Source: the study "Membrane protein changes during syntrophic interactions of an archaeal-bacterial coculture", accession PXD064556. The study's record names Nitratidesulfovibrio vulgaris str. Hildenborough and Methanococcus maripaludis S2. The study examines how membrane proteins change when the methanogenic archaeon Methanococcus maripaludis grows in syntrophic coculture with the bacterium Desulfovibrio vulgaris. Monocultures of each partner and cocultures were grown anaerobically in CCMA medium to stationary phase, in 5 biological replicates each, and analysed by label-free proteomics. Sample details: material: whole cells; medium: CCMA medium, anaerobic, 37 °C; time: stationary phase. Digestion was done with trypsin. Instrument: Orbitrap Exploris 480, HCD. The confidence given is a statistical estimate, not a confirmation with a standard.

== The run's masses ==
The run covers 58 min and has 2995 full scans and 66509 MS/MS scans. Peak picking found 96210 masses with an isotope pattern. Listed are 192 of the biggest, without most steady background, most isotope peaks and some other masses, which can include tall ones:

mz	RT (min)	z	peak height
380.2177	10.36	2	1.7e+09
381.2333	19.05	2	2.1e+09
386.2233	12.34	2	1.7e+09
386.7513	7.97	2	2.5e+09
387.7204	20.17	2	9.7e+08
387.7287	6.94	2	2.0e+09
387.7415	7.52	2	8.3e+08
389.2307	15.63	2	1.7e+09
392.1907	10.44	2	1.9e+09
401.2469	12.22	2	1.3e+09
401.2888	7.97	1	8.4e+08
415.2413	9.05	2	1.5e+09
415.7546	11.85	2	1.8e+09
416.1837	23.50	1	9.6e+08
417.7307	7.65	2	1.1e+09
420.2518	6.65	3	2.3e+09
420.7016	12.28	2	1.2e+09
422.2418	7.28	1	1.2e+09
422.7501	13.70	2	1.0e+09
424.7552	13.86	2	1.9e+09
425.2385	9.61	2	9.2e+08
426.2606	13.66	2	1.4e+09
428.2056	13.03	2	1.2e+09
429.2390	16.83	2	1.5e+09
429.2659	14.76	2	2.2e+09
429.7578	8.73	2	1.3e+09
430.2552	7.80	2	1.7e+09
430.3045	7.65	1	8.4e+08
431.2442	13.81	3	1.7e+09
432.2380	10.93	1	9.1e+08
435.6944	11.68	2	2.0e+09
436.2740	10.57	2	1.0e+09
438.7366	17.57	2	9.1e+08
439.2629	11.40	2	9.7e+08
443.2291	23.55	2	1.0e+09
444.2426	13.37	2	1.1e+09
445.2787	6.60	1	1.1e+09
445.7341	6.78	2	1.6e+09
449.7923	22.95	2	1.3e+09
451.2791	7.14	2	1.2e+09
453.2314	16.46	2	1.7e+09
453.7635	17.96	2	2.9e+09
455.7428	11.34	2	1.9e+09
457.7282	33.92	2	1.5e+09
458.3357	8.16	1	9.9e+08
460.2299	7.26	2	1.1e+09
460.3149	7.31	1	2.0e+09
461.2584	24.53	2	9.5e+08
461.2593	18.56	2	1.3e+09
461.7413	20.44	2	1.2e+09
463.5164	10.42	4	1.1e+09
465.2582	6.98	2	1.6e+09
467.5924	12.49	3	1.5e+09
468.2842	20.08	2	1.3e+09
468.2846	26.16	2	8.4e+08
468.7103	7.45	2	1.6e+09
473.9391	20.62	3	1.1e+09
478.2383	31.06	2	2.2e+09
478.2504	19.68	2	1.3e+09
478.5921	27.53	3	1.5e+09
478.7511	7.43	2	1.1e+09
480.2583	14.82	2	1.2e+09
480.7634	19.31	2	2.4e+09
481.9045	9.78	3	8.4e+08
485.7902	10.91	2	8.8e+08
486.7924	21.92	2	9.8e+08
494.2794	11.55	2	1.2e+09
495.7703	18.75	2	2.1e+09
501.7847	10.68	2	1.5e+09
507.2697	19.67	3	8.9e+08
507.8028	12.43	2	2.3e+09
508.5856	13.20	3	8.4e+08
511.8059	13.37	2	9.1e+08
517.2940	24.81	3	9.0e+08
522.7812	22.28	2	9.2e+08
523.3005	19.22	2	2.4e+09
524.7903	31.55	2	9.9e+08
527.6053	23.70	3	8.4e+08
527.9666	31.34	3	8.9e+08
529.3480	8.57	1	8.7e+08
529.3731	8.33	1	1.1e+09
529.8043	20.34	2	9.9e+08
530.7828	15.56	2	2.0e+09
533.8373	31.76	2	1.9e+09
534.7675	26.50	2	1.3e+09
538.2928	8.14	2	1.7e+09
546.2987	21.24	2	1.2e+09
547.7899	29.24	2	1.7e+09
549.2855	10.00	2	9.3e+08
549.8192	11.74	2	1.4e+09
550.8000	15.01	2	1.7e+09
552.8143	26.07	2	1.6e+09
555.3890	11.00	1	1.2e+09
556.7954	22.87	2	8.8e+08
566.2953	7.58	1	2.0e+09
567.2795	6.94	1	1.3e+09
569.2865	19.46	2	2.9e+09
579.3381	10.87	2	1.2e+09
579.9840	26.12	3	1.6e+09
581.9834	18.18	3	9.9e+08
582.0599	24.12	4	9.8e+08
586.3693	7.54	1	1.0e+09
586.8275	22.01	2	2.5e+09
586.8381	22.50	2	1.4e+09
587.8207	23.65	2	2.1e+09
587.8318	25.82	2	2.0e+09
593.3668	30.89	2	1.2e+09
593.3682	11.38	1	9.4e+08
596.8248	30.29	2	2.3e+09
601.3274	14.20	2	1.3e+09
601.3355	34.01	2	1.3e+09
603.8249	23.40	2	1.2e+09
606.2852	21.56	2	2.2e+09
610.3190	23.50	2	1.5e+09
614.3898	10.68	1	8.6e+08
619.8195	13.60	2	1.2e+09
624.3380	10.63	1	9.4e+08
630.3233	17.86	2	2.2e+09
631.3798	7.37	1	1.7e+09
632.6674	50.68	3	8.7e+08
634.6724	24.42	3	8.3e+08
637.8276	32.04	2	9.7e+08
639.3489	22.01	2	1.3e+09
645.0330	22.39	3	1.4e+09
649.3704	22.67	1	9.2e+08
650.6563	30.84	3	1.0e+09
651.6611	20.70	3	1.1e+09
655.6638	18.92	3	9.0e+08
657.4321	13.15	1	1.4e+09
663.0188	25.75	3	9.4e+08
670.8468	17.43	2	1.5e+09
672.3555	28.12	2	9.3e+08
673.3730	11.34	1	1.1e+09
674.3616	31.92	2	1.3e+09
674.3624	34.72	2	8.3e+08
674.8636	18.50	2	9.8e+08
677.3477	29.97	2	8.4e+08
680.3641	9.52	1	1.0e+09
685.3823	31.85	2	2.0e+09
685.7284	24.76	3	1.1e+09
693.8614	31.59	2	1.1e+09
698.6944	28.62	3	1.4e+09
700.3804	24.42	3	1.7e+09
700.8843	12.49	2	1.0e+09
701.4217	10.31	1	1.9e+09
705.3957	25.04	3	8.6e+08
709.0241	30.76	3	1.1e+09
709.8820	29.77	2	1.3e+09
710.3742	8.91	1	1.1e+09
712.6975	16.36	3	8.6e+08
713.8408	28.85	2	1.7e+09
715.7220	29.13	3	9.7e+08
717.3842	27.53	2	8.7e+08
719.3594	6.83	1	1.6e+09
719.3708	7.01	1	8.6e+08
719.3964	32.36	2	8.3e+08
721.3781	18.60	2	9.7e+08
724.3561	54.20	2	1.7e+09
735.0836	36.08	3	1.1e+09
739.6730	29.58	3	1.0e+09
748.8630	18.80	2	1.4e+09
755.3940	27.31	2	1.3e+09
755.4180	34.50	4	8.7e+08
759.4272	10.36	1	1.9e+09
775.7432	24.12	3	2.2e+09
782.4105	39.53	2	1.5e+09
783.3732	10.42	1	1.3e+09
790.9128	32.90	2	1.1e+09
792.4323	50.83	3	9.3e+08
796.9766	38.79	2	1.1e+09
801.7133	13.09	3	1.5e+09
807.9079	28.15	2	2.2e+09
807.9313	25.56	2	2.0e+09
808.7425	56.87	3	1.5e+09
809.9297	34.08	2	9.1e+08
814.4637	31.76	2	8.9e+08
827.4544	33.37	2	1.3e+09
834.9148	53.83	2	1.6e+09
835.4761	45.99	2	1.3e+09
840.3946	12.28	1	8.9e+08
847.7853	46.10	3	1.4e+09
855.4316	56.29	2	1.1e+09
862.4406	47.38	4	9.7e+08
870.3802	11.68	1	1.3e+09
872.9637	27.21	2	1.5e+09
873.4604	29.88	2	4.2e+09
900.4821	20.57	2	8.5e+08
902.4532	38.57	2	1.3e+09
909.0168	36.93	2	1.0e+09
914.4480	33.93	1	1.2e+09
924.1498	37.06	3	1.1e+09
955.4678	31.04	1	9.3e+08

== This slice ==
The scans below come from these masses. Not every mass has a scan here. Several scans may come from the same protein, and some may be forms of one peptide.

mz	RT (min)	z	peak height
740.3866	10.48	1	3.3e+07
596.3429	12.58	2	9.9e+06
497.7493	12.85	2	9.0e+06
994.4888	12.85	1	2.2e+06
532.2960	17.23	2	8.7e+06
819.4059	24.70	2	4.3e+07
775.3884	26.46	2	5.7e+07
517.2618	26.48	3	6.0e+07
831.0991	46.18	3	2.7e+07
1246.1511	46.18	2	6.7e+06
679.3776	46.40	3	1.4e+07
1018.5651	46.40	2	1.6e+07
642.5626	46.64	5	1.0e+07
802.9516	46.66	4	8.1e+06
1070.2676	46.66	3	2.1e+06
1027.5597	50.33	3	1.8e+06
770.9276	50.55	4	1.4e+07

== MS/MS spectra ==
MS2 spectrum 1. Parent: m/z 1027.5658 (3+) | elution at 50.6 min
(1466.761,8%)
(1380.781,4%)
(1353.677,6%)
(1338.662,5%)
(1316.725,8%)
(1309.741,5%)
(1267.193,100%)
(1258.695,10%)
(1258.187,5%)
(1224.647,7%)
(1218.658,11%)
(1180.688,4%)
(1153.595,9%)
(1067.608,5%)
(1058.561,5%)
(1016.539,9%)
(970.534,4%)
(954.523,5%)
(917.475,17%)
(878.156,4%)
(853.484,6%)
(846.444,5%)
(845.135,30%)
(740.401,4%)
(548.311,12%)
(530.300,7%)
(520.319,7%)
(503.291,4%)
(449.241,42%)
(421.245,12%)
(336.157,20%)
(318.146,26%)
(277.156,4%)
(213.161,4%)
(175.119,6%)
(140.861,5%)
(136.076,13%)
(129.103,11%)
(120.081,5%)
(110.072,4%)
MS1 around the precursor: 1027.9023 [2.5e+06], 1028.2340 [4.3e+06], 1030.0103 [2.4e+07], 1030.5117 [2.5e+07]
Top hit: ATYLVPGGGTKELLTILEAHVAQEIETAR
Probability correct: 0.90
Protein: Glu/Leu/Phe/Val dehydrogenase family protein (DVU_0964, Q72DG5, Nitratidesulfovibrio vulgaris)
Peak identities:
m/z 175.119: y(1) +R
m/z 846.444: y(7)
m/z 1016.539: y(9) +VA
m/z 1153.595: y(10) +H
m/z 1224.647: y(11) +A
m/z 1353.677: y(12) +E
m/z 1466.761: y(13) +L
m/z 1218.658: y(23)²⁺
m/z 1267.193: y(24)²⁺ +P
m/z 1316.725: y(25)²⁺ +V
m/z 336.157: b(3) +ATY
m/z 449.241: b(4) +L
m/z 548.311: b(5) +V
m/z 917.475: b(10)
m/z 1258.187: y(24)-H2O²⁺
m/z 318.146: b(3)-H2O
m/z 530.300: b(5)-H2O
m/z 421.245: a(4)
m/z 213.161: internal LV
m/z 277.156: internal YL
m/z 110.072: Imm-H
m/z 136.076: Imm-Y
m/z 1258.695: y(24)-H2O²⁺ 13C

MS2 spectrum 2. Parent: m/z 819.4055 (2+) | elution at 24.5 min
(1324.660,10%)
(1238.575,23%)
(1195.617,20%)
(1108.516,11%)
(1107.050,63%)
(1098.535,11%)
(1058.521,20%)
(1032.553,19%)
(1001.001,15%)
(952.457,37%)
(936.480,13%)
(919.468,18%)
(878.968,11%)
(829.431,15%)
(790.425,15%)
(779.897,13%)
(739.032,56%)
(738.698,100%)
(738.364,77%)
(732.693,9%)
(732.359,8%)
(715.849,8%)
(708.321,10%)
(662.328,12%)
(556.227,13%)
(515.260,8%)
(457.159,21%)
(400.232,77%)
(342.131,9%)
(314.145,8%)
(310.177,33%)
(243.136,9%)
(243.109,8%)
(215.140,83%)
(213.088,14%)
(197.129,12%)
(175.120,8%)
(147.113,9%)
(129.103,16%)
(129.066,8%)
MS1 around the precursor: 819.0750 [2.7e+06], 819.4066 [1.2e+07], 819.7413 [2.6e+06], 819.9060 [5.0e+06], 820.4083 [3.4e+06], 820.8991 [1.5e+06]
Top hit: GANAEYLEKFDPQR
Probability correct: 0.99
Protein: Glu/Leu/Phe/Val dehydrogenase family protein (DVU_0964, Q72DG5, Nitratidesulfovibrio vulgaris)
Peak identities:
m/z 175.120: y(1) +R
m/z 400.232: y(3) +PQ
m/z 515.260: y(4) +D
m/z 662.328: y(5) +F
m/z 790.425: y(6) +K
m/z 919.468: y(7) +E
m/z 1032.553: y(8) +L
m/z 1195.617: y(9) +Y
m/z 1324.660: y(10) +E
m/z 129.066: b(2) +GA
m/z 243.109: b(3) +N
m/z 314.145: b(4) +A
m/z 1238.575: b(11)

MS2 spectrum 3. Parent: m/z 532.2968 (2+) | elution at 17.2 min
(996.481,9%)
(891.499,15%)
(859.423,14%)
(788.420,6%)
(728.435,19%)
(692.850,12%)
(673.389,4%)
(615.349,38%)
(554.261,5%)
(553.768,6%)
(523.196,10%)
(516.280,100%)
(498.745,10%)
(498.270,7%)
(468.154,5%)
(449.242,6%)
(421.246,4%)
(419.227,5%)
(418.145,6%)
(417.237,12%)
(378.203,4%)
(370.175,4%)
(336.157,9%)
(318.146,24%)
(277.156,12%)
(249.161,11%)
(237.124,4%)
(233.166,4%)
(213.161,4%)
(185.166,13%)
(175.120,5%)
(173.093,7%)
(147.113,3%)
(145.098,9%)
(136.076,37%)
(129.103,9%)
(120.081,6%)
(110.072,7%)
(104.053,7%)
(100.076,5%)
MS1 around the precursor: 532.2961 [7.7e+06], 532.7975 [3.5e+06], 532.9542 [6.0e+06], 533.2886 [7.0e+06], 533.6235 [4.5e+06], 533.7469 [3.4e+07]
Top hit: ATYLVPGGGTK
Probability correct: 0.99
Protein: Glu/Leu/Phe/Val dehydrogenase family protein (DVU_0964, Q72DG5, Nitratidesulfovibrio vulgaris)
Peak identities:
m/z 147.113: y(1) +K
m/z 419.227: y(5)
m/z 516.280: y(6) +P
m/z 615.349: y(7) +V
m/z 728.435: y(8) +L
m/z 891.499: y(9) +Y
m/z 173.093: b(2) +AT
m/z 336.157: b(3) +Y
m/z 449.242: b(4) +L
m/z 129.103: y(1)-H2O
m/z 498.270: y(6)-H2O
m/z 318.146: b(3)-H2O
m/z 145.098: a(2)
m/z 421.246: a(4)
m/z 185.166: internal LV-CO
m/z 213.161: internal LV
m/z 249.161: internal YL-CO
m/z 277.156: internal YL
m/z 370.175: internal PGGGT
m/z 378.203: internal TYL
m/z 136.076: Imm-Y

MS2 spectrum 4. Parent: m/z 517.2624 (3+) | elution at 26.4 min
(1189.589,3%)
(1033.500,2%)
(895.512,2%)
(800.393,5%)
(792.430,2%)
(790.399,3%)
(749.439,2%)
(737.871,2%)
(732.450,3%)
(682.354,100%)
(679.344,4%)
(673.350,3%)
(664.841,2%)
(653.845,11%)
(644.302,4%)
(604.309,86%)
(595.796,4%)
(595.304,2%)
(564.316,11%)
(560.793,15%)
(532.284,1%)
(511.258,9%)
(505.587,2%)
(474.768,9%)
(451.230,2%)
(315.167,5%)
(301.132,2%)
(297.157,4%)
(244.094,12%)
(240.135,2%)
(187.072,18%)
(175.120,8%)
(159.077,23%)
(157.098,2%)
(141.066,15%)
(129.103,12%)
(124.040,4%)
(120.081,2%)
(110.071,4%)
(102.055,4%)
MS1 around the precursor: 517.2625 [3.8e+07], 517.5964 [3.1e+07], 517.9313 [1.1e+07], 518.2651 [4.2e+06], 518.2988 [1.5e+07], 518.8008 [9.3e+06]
Top hit: GEGVSGDRIDLFER
Probability correct: 0.99
Protein: Glu/Leu/Phe/Val dehydrogenase family protein (DVU_0964, Q72DG5, Nitratidesulfovibrio vulgaris)
Peak identities:
m/z 175.120: y(1) +R
m/z 451.230: y(3) +FE
m/z 564.316: y(4) +L
m/z 679.344: y(5) +D
m/z 792.430: y(6) +I
m/z 474.768: y(7)²⁺ +R
m/z 532.284: y(8)²⁺ +D
m/z 560.793: y(9)²⁺ +G
m/z 604.309: y(10)²⁺ +S
m/z 653.845: y(11)²⁺ +V
m/z 682.354: y(12)²⁺ +G
m/z 187.072: b(2) +GE
m/z 244.094: b(3) +G
m/z 595.304: y(10)-H2O²⁺
m/z 595.796: y(10)-NH3²⁺
m/z 673.350: y(12)-H2O²⁺
m/z 737.871: y(13)-H2O²⁺
m/z 159.077: a(2)
m/z 511.258: precursor-H2O³⁺
m/z 129.103: internal GV-CO
m/z 157.098: internal GV
m/z 102.055: Imm-E
m/z 120.081: Imm-F

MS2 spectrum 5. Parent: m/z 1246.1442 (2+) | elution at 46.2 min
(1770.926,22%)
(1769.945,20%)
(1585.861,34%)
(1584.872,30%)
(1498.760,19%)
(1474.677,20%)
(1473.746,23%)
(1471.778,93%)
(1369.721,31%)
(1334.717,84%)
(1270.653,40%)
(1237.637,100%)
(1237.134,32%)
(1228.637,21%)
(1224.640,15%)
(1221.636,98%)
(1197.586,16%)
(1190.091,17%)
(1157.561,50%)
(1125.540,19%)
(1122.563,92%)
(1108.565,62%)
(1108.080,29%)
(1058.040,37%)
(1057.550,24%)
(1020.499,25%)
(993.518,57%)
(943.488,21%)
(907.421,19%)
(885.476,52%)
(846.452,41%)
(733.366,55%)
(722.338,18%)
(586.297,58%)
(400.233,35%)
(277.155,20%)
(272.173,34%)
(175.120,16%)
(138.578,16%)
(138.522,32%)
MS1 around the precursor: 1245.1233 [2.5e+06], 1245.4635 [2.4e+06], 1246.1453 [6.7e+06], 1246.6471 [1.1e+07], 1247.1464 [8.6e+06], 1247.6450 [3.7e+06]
Top hit: LYTTQDGQLHLVEFLFGEQPR
Probability correct: 0.99
Protein: Glu/Leu/Phe/Val dehydrogenase family protein (DVU_0964, Q72DG5, Nitratidesulfovibrio vulgaris)
Peak identities:
m/z 175.120: y(1) +R
m/z 272.173: y(2) +P
m/z 400.233: y(3) +Q
m/z 586.297: y(5) +GE
m/z 733.366: y(6) +F
m/z 846.452: y(7) +L
m/z 993.518: y(8) +F
m/z 1122.563: y(9) +E
m/z 1221.636: y(10) +V
m/z 1334.717: y(11) +L
m/z 1471.778: y(12) +H
m/z 1584.872: y(13) +L
m/z 1769.945: y(15) +GQ
m/z 885.476: y(15)²⁺
m/z 1057.550: y(18)²⁺ +TQD
m/z 1108.080: y(19)²⁺ +T
m/z 277.155: b(2) +LY
m/z 722.338: b(6)
m/z 907.421: b(8) +GQ
m/z 1020.499: b(9) +L
m/z 1157.561: b(10) +H
m/z 1270.653: b(11) +L
m/z 1369.721: b(12) +V
m/z 1498.760: b(13) +E
m/z 1237.134: precursor-H2O²⁺
m/z 1237.637: precursor-NH3²⁺

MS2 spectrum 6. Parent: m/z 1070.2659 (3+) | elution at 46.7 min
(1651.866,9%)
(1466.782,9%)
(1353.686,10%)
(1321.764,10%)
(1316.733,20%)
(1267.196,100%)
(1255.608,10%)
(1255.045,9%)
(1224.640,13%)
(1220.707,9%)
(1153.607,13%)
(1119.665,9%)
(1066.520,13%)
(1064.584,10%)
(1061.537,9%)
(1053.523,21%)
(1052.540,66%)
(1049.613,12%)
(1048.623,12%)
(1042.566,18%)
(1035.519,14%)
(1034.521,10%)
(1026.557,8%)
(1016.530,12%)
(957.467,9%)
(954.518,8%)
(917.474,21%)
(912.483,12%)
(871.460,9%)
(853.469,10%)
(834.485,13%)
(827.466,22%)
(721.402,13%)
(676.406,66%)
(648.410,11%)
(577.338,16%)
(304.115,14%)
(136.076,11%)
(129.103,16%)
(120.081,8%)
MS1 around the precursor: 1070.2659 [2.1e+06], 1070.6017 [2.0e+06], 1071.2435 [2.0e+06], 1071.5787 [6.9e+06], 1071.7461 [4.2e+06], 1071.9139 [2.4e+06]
Compared with scan 1, this peptide measures about 128.10 Da heavier. Recurring here: that scan's y(10), y(11), y(12), y(13), y(24)²⁺ and y(25)²⁺. Shifted by that mass: scan 1's b(4) to 577.338 (b(5) here), b(5) to 676.406 (b(6) here).
Top hit: KATYLVPGGGTKELLTILEAHVAQEIETAR
Probability correct: 0.90
Protein: Glu/Leu/Phe/Val dehydrogenase family protein (DVU_0964, Q72DG5, Nitratidesulfovibrio vulgaris)
Peak identities:
m/z 917.474: y(8)
m/z 1153.607: y(10) +HV
m/z 1224.640: y(11) +A
m/z 1353.686: y(12) +E
m/z 1466.782: y(13) +L
m/z 1267.196: y(24)²⁺
m/z 1316.733: y(25)²⁺ +V
m/z 577.338: b(5)
m/z 676.406: b(6) +V
m/z 648.410: a(6)
m/z 1064.584: precursor-NH3³⁺
m/z 136.076: Imm-Y
Likely interfering peptide: TSDIAGDGTTTATILAQAIYR (2+, m/z 1070.05): b(3) 304.115, y(6) 721.402, y(7) 834.485, y(9) 1048.623, y(10) 1119.665, y(11) 1220.707, y(12) 1321.764, y(16) 1651.866

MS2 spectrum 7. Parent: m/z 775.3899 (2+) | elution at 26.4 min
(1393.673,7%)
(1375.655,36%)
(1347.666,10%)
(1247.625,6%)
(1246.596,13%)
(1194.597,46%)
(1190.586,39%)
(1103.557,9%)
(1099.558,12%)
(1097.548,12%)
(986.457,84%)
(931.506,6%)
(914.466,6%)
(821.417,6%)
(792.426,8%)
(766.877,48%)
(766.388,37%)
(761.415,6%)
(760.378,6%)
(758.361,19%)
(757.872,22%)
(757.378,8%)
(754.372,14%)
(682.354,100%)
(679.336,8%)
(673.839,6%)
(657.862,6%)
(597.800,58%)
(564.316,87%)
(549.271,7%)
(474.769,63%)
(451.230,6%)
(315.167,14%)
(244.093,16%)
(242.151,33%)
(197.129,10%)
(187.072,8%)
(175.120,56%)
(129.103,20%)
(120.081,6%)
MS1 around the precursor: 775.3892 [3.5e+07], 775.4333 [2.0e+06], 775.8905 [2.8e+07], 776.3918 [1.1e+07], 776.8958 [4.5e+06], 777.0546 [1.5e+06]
Same neutral mass as scan 4, in a different charge state and at about the same time. Recurring here: that scan's b(3), y(1), y(3), y(4), y(5), y(6), y(7)²⁺ and y(12)²⁺.
Top hit: GEGVSGDRIDLFER
Probability correct: 0.99
Protein: Glu/Leu/Phe/Val dehydrogenase family protein (DVU_0964, Q72DG5, Nitratidesulfovibrio vulgaris)
Peak identities:
m/z 175.120: y(1) +R
m/z 451.230: y(3) +FE
m/z 564.316: y(4) +L
m/z 679.336: y(5) +D
m/z 792.426: y(6) +I
m/z 474.769: y(7)²⁺ +R
m/z 682.354: y(12)²⁺
m/z 187.072: b(2) +GE
m/z 244.093: b(3) +G
m/z 986.457: b(10)
m/z 1375.655: b(13) +LFE
m/z 931.506: y(7)-NH3
m/z 1103.557: y(9)-NH3
m/z 1190.586: y(10)-NH3
m/z 673.839: y(12)-NH3²⁺
m/z 1347.666: a(13)
m/z 766.388: precursor-H2O²⁺
m/z 766.877: precursor-NH3²⁺
m/z 120.081: Imm-F

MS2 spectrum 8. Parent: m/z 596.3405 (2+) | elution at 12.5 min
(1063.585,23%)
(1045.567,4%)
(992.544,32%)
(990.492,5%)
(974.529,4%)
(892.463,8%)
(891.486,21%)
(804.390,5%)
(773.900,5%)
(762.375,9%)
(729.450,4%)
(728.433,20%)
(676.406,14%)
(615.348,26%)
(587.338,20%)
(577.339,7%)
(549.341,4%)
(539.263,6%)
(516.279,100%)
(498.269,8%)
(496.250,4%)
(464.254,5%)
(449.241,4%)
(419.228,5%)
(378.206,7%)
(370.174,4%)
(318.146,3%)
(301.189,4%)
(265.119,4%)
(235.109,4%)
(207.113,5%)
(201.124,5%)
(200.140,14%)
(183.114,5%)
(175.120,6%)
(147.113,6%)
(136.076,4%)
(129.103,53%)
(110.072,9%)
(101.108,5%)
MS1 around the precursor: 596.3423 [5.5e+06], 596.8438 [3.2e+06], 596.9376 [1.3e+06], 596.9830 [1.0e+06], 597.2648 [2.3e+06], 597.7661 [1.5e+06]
Against scan 3, the neutral mass is about 128.09 Da heavier. Recurring here: scan 3's y(1), y(5), y(6), y(7) and y(8). Moved by the same mass: that scan's b(2) to 301.189 (b(3) here), b(3) to 464.254 (b(4) here), b(4) to 577.339 (b(5) here).
Top hit: KATYLVPGGGTK
Probability correct: 0.90
Protein: Glu/Leu/Phe/Val dehydrogenase family protein (DVU_0964, Q72DG5, Nitratidesulfovibrio vulgaris)
Peak identities:
m/z 147.113: y(1) +K
m/z 419.228: y(5)
m/z 516.279: y(6) +P
m/z 615.348: y(7) +V
m/z 728.433: y(8) +L
m/z 992.544: y(10) +TY
m/z 1063.585: y(11) +A
m/z 200.140: b(2) +KA
m/z 301.189: b(3) +T
m/z 464.254: b(4) +Y
m/z 577.339: b(5) +L
m/z 676.406: b(6) +V
m/z 1045.567: b(11)
m/z 129.103: y(1)-H2O
m/z 498.269: y(6)-H2O
m/z 974.529: y(10)-H2O
m/z 183.114: b(2)-NH3
m/z 101.108: a(1)
m/z 549.341: a(5)
m/z 587.338: precursor-H2O²⁺
m/z 265.119: internal TY
m/z 370.174: internal PGGGT
m/z 378.206: internal TYL
m/z 449.241: internal ATYL
m/z 136.076: Imm-Y

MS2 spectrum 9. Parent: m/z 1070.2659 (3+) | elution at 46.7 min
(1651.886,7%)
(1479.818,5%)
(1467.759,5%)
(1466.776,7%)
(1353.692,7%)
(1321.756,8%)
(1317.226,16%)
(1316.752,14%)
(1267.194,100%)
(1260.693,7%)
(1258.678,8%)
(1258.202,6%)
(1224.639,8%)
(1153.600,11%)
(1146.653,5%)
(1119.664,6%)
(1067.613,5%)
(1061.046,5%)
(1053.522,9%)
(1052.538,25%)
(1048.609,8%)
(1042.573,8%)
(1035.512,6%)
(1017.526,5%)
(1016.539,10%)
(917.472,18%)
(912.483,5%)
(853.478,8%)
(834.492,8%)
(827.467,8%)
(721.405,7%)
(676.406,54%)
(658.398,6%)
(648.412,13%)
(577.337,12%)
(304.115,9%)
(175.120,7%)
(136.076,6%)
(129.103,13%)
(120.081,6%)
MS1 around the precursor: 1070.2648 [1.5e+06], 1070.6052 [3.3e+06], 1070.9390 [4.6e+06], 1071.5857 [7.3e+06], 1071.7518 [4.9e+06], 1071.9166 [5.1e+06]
The same precursor as scan 6 and at about the same time. Shared peaks include scan 6's b(5), b(6), y(8), y(10), y(11), y(12), y(13) and y(24)²⁺.
Top hit: KATYLVPGGGTKELLTILEAHVAQEIETAR
Probability correct: 0.90
Protein: Glu/Leu/Phe/Val dehydrogenase family protein (DVU_0964, Q72DG5, Nitratidesulfovibrio vulgaris)
Peak identities:
m/z 175.120: y(1) +R
m/z 917.472: y(8)
m/z 1016.539: y(9) +V
m/z 1153.600: y(10) +H
m/z 1224.639: y(11) +A
m/z 1353.692: y(12) +E
m/z 1466.776: y(13) +L
m/z 1267.194: y(24)²⁺
m/z 577.337: b(5)
m/z 676.406: b(6) +V
m/z 1146.653: b(22)²⁺
m/z 1258.678: y(24)-NH3²⁺
m/z 658.398: b(6)-H2O
m/z 648.412: a(6)
m/z 136.076: Imm-Y
Likely interfering peptide: TSDIAGDGTTTATILAQAIYR (2+, m/z 1070.05): b(3) 304.115, y(6) 721.405, y(7) 834.492, y(10) 1119.664, y(12) 1321.756, y(14) 1479.818

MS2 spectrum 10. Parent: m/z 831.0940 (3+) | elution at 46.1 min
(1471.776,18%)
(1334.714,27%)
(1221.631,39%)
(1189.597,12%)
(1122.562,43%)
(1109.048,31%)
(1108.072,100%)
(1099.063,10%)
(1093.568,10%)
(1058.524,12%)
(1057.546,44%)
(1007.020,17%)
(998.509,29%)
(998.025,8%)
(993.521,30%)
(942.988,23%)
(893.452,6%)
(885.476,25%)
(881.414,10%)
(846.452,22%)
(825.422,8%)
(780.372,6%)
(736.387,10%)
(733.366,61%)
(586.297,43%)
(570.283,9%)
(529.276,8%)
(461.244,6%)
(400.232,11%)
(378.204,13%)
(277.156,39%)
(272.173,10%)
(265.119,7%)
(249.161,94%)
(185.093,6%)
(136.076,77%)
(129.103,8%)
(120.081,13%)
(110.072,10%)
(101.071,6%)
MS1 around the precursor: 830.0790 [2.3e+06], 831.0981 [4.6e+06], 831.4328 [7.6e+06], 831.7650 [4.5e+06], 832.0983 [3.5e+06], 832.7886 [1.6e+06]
The same neutral mass as scan 5, at another charge and at about the same time. The peaks in common include scan 5's y(8), y(9), y(10), y(11), y(12), y(15)²⁺, y(18)²⁺ and y(19)²⁺.
Top hit: LYTTQDGQLHLVEFLFGEQPR
Probability correct: 0.99
Protein: Glu/Leu/Phe/Val dehydrogenase family protein (DVU_0964, Q72DG5, Nitratidesulfovibrio vulgaris)
Peak identities:
m/z 272.173: y(2) +PR
m/z 400.232: y(3) +Q
m/z 529.276: y(4) +E
m/z 586.297: y(5) +G
m/z 733.366: y(6) +F
m/z 846.452: y(7) +L
m/z 993.521: y(8) +F
m/z 1122.562: y(9) +E
m/z 1221.631: y(10) +V
m/z 1334.714: y(11) +L
m/z 1471.776: y(12) +H
m/z 736.387: y(12)²⁺
m/z 885.476: y(15)²⁺ +GQL
m/z 942.988: y(16)²⁺ +D
m/z 1007.020: y(17)²⁺ +Q
m/z 1057.546: y(18)²⁺ +T
m/z 1108.072: y(19)²⁺ +T
m/z 1189.597: y(20)²⁺ +Y
m/z 277.156: b(2) +LY
m/z 378.204: b(3) +T
m/z 998.509: y(17)-NH3²⁺
m/z 1099.063: y(19)-H2O²⁺
m/z 461.244: b(4)-H2O
m/z 570.283: b(10)-H2O²⁺
m/z 249.161: a(2)
m/z 825.422: precursor-NH3³⁺
m/z 265.119: internal YT
m/z 101.071: Imm-Q
m/z 110.072: Imm-H
m/z 120.081: Imm-F
m/z 136.076: Imm-Y

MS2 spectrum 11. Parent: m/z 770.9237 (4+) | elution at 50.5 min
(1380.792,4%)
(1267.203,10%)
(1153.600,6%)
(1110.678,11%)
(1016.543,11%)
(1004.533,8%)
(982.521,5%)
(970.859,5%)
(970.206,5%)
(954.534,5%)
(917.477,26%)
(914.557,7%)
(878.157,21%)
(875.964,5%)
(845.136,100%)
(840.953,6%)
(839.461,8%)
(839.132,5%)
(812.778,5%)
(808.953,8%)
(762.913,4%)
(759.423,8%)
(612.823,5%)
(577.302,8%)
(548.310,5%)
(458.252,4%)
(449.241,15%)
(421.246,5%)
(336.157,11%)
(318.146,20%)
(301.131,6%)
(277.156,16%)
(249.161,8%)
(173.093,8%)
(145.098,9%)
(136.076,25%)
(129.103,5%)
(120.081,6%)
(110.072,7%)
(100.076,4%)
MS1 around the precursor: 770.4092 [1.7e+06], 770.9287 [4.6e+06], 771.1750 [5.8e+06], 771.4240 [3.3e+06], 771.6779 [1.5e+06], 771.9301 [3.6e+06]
The same neutral mass as scan 1, in a different charge state and at about the same time. The peaks in common include scan 1's b(3), b(4), b(5), b(10), y(9) and y(10).
Top hit: ATYLVPGGGTKELLTILEAHVAQEIETAR
Probability correct: 0.90
Protein: Glu/Leu/Phe/Val dehydrogenase family protein (DVU_0964, Q72DG5, Nitratidesulfovibrio vulgaris)
Peak identities:
m/z 1016.543: y(9)
m/z 1153.600: y(10) +H
m/z 577.302: y(10)²⁺
m/z 612.823: y(11)²⁺ +A
m/z 840.953: y(15)²⁺
m/z 812.778: y(23)³⁺
m/z 845.136: y(24)³⁺ +P
m/z 878.157: y(25)³⁺ +V
m/z 970.206: y(27)³⁺ +YL
m/z 173.093: b(2) +AT
m/z 336.157: b(3) +Y
m/z 449.241: b(4) +L
m/z 548.310: b(5) +V
m/z 917.477: b(10)
m/z 318.146: b(3)-H2O
m/z 145.098: a(2)
m/z 421.246: a(4)
m/z 249.161: internal YL-CO
m/z 277.156: internal YL
m/z 110.072: Imm-H
m/z 136.076: Imm-Y

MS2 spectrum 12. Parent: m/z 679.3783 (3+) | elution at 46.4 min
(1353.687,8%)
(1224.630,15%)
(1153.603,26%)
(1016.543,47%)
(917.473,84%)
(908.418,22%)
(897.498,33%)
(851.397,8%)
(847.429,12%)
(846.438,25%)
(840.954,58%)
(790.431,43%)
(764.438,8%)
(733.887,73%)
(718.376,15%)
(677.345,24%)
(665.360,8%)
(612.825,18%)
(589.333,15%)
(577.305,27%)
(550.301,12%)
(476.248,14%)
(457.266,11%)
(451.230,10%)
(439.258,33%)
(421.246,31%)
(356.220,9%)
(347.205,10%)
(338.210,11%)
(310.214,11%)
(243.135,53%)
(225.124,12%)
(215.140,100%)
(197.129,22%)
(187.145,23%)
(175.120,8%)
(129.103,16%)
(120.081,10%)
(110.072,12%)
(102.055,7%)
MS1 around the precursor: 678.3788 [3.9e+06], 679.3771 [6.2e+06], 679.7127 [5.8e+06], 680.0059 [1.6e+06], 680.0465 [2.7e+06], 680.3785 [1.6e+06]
Against scan 11, this peptide measures about 1044.55 Da lighter. Recurring here: that scan's y(9), y(10), y(10)²⁺, y(11)²⁺ and y(15)²⁺.
Top hit: ELLTILEAHVAQEIETAR
Probability correct: 0.99
Protein: Glu/Leu/Phe/Val dehydrogenase family protein (DVU_0964, Q72DG5, Nitratidesulfovibrio vulgaris)
Peak identities:
m/z 175.120: y(1) +R
m/z 347.205: y(3) +TA
m/z 476.248: y(4) +E
m/z 589.333: y(5) +I
m/z 718.376: y(6) +E
m/z 846.438: y(7) +Q
m/z 917.473: y(8) +A
m/z 1016.543: y(9) +V
m/z 1153.603: y(10) +H
m/z 577.305: y(10)²⁺
m/z 1224.630: y(11) +A
m/z 612.825: y(11)²⁺
m/z 1353.687: y(12) +E
m/z 677.345: y(12)²⁺
m/z 733.887: y(13)²⁺ +L
m/z 790.431: y(14)²⁺ +I
m/z 840.954: y(15)²⁺ +T
m/z 897.498: y(16)²⁺ +L
m/z 243.135: b(2) +EL
m/z 356.220: b(3) +L
m/z 457.266: b(4) +T
m/z 225.124: b(2)-H2O
m/z 338.210: b(3)-H2O
m/z 439.258: b(4)-H2O
m/z 102.055: a(1)
m/z 215.140: a(2)
m/z 451.230: internal LEAH
m/z 110.072: Imm-H

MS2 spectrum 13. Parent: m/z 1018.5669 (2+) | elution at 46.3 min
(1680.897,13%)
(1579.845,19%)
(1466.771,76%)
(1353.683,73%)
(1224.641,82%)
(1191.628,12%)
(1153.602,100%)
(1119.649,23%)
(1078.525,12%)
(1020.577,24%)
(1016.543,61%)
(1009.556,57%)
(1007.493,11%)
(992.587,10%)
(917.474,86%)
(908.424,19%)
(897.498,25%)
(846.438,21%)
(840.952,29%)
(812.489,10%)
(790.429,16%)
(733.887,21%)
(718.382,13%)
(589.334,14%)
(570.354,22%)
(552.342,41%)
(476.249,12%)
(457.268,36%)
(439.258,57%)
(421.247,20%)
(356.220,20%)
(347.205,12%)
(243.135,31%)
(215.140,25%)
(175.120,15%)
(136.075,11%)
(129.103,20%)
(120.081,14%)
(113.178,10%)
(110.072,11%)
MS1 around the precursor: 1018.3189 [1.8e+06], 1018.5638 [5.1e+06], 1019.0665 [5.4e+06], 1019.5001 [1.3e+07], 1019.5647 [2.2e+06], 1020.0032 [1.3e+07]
The same neutral mass as scan 12, at another charge and at about the same time. Recurring here: that scan's y(9), y(10), y(11), y(12), y(13)²⁺, y(14)²⁺, y(15)²⁺ and y(16)²⁺.
Top hit: ELLTILEAHVAQEIETAR
Probability correct: 0.99
Protein: Glu/Leu/Phe/Val dehydrogenase family protein (DVU_0964, Q72DG5, Nitratidesulfovibrio vulgaris)
Peak identities:
m/z 175.120: y(1) +R
m/z 347.205: y(3) +TA
m/z 476.249: y(4) +E
m/z 589.334: y(5) +I
m/z 718.382: y(6) +E
m/z 846.438: y(7) +Q
m/z 917.474: y(8) +A
m/z 1016.543: y(9) +V
m/z 1153.602: y(10) +H
m/z 1224.641: y(11) +A
m/z 1353.683: y(12) +E
m/z 1466.771: y(13) +L
m/z 733.887: y(13)²⁺
m/z 1579.845: y(14) +I
m/z 790.429: y(14)²⁺
m/z 1680.897: y(15) +T
m/z 840.952: y(15)²⁺
m/z 897.498: y(16)²⁺ +L
m/z 243.135: b(2) +EL
m/z 356.220: b(3) +L
m/z 457.268: b(4) +T
m/z 570.354: b(5) +I
m/z 812.489: b(7) +LE
m/z 1020.577: b(9) +AH
m/z 1119.649: b(10) +V
m/z 439.258: b(4)-H2O
m/z 552.342: b(5)-H2O
m/z 215.140: a(2)
m/z 992.587: a(9)
m/z 1009.556: precursor-H2O²⁺
m/z 110.072: Imm-H

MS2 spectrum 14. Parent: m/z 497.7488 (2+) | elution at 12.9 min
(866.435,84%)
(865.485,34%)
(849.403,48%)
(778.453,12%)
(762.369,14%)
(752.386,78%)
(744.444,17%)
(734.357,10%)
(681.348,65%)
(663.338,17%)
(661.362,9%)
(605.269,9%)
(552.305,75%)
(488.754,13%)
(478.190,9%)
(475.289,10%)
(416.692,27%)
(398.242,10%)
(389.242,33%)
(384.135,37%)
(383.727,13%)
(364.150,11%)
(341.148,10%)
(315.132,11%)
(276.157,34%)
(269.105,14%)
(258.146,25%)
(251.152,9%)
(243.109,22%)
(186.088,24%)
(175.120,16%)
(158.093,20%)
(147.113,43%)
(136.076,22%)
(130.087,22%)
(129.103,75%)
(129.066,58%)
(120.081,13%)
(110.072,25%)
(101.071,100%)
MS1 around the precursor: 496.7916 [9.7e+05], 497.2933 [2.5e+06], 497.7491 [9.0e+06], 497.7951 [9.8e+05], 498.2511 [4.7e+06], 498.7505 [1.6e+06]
Compared with scan 2, the neutral mass is about 643.31 Da lighter. Recurring here: that scan's b(2) and b(3). Shifted by that mass: that scan's y(6) to 147.113 (y(1) here), y(7) to 276.157 (y(2) here), y(8) to 389.242 (y(3) here), y(9) to 552.305 (y(4) here), y(10) to 681.348 (y(5) here).
Top hit: GANAEYLEK
Probability correct: 0.99
Protein: Glu/Leu/Phe/Val dehydrogenase family protein (DVU_0964, Q72DG5, Nitratidesulfovibrio vulgaris)
Peak identities:
m/z 147.113: y(1) +K
m/z 276.157: y(2) +E
m/z 389.242: y(3) +L
m/z 552.305: y(4) +Y
m/z 681.348: y(5) +E
m/z 752.386: y(6) +A
m/z 866.435: y(7) +N
m/z 129.066: b(2) +GA
m/z 243.109: b(3) +N
m/z 129.103: y(1)-H2O
m/z 130.087: y(1)-NH3
m/z 258.146: y(2)-H2O
m/z 663.338: y(5)-H2O
m/z 849.403: y(7)-NH3
m/z 101.071: a(2)
m/z 158.093: internal AN-CO
m/z 186.088: internal AN
m/z 315.132: internal NAE
m/z 364.150: internal AEY
m/z 136.076: Imm-Y

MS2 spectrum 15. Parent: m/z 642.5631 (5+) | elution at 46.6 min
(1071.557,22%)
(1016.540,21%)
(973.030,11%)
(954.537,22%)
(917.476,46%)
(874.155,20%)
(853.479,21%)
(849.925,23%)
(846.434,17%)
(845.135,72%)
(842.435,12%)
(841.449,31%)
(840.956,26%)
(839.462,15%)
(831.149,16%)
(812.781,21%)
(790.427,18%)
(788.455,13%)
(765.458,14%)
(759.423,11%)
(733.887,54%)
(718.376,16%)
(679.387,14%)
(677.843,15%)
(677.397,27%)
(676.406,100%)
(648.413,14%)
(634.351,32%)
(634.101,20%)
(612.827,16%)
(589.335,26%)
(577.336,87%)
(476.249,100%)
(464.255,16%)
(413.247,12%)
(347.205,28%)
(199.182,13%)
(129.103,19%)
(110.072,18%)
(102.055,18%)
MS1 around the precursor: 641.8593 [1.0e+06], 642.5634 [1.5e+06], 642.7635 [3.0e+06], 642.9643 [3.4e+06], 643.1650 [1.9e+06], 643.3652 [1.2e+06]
The same neutral mass as scan 6, at another charge and at about the same time. Recurring here: scan 6's b(5), b(6) and y(8).
Top hit: KATYLVPGGGTKELLTILEAHVAQEIETAR
Probability correct: 0.99
Protein: Glu/Leu/Phe/Val dehydrogenase family protein (DVU_0964, Q72DG5, Nitratidesulfovibrio vulgaris)
Peak identities:
m/z 347.205: y(3) +TAR
m/z 476.249: y(4) +E
m/z 589.335: y(5) +I
m/z 718.376: y(6) +E
m/z 846.434: y(7) +Q
m/z 917.476: y(8) +A
m/z 1016.540: y(9) +V
m/z 612.827: y(11)²⁺ +AH
m/z 733.887: y(13)²⁺ +LE
m/z 790.427: y(14)²⁺ +I
m/z 840.956: y(15)²⁺ +T
m/z 812.781: y(23)³⁺
m/z 845.135: y(24)³⁺ +P
m/z 464.255: b(4)
m/z 577.336: b(5) +L
m/z 676.406: b(6) +V
m/z 788.455: b(23)³⁺
m/z 831.149: b(24)³⁺ +Q
m/z 874.155: b(25)³⁺ +E
m/z 648.413: a(6)
m/z 102.055: Imm-E
m/z 110.072: Imm-H

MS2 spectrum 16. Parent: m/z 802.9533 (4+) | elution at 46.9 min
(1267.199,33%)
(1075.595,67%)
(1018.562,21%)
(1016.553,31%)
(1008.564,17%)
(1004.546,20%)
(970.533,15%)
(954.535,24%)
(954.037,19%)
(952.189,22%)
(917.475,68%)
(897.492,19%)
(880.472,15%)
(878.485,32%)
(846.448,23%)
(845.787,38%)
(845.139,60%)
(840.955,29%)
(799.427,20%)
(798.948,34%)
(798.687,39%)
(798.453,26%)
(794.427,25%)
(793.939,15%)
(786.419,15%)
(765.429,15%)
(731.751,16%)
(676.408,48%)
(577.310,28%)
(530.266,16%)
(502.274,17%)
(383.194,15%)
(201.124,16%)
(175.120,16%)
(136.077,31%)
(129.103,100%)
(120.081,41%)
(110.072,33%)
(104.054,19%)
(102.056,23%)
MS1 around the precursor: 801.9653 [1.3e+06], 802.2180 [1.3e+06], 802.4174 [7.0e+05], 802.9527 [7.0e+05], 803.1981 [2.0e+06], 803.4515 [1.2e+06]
Same neutral mass as scan 15, in a different charge state and at about the same time. Shared peaks include that scan's b(6), y(7), y(8), y(9), y(15)²⁺ and y(24)³⁺.
Top hit: KATYLVPGGGTKELLTILEAHVAQEIETAR
Probability correct: 0.90
Protein: Glu/Leu/Phe/Val dehydrogenase family protein (DVU_0964, Q72DG5, Nitratidesulfovibrio vulgaris)
Peak identities:
m/z 175.120: y(1) +R
m/z 846.448: y(7)
m/z 917.475: y(8) +A
m/z 1016.553: y(9) +V
m/z 577.310: y(10)²⁺ +H
m/z 840.955: y(15)²⁺
m/z 897.492: y(16)²⁺ +L
m/z 954.037: y(17)²⁺ +L
m/z 1018.562: y(18)²⁺ +E
m/z 1267.199: y(24)²⁺
m/z 845.139: y(24)³⁺
m/z 676.408: b(6)
m/z 731.751: b(21)³⁺
m/z 798.453: precursor-H2O⁴⁺
m/z 798.687: precursor-NH3⁴⁺
m/z 102.056: Imm-E
m/z 110.072: Imm-H
m/z 136.077: Imm-Y
m/z 954.535: y(17)²⁺ 13C

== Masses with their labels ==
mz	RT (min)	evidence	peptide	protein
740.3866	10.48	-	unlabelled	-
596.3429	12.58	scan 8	KATYLVPGGGTK	Glu/Leu/Phe/Val dehydrogenase family protein (Q72DG5)
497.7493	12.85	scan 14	GANAEYLEK	Glu/Leu/Phe/Val dehydrogenase family protein (Q72DG5)
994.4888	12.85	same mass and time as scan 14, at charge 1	GANAEYLEK	Glu/Leu/Phe/Val dehydrogenase family protein (Q72DG5)
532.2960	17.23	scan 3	ATYLVPGGGTK	Glu/Leu/Phe/Val dehydrogenase family protein (Q72DG5)
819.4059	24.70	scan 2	GANAEYLEKFDPQR	Glu/Leu/Phe/Val dehydrogenase family protein (Q72DG5)
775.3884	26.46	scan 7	GEGVSGDRIDLFER	Glu/Leu/Phe/Val dehydrogenase family protein (Q72DG5)
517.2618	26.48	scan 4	GEGVSGDRIDLFER	Glu/Leu/Phe/Val dehydrogenase family protein (Q72DG5)
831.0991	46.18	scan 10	LYTTQDGQLHLVEFLFGEQPR	Glu/Leu/Phe/Val dehydrogenase family protein (Q72DG5)
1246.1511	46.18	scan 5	LYTTQDGQLHLVEFLFGEQPR	Glu/Leu/Phe/Val dehydrogenase family protein (Q72DG5)
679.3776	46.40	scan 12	ELLTILEAHVAQEIETAR	Glu/Leu/Phe/Val dehydrogenase family protein (Q72DG5)
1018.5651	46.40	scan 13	ELLTILEAHVAQEIETAR	Glu/Leu/Phe/Val dehydrogenase family protein (Q72DG5)
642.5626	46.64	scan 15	KATYLVPGGGTKELLTILEAHVAQEIETAR	Glu/Leu/Phe/Val dehydrogenase family protein (Q72DG5)
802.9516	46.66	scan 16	KATYLVPGGGTKELLTILEAHVAQEIETAR	Glu/Leu/Phe/Val dehydrogenase family protein (Q72DG5)
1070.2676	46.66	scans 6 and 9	KATYLVPGGGTKELLTILEAHVAQEIETAR	Glu/Leu/Phe/Val dehydrogenase family protein (Q72DG5)
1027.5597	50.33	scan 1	ATYLVPGGGTKELLTILEAHVAQEIETAR	Glu/Leu/Phe/Val dehydrogenase family protein (Q72DG5)
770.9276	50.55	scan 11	ATYLVPGGGTKELLTILEAHVAQEIETAR	Glu/Leu/Phe/Val dehydrogenase family protein (Q72DG5)

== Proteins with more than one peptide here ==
- Scans 1, 2, 3, 4, 5, 6, 7, 8, 9, 10, 11, 12, 13, 14, 15 and 16: 9 peptides of Glu/Leu/Phe/Val dehydrogenase family protein (DVU_0964, Q72DG5, Nitratidesulfovibrio vulgaris). These scans cover residues 90-140, 157-170 and 174-187 of its 997 residues.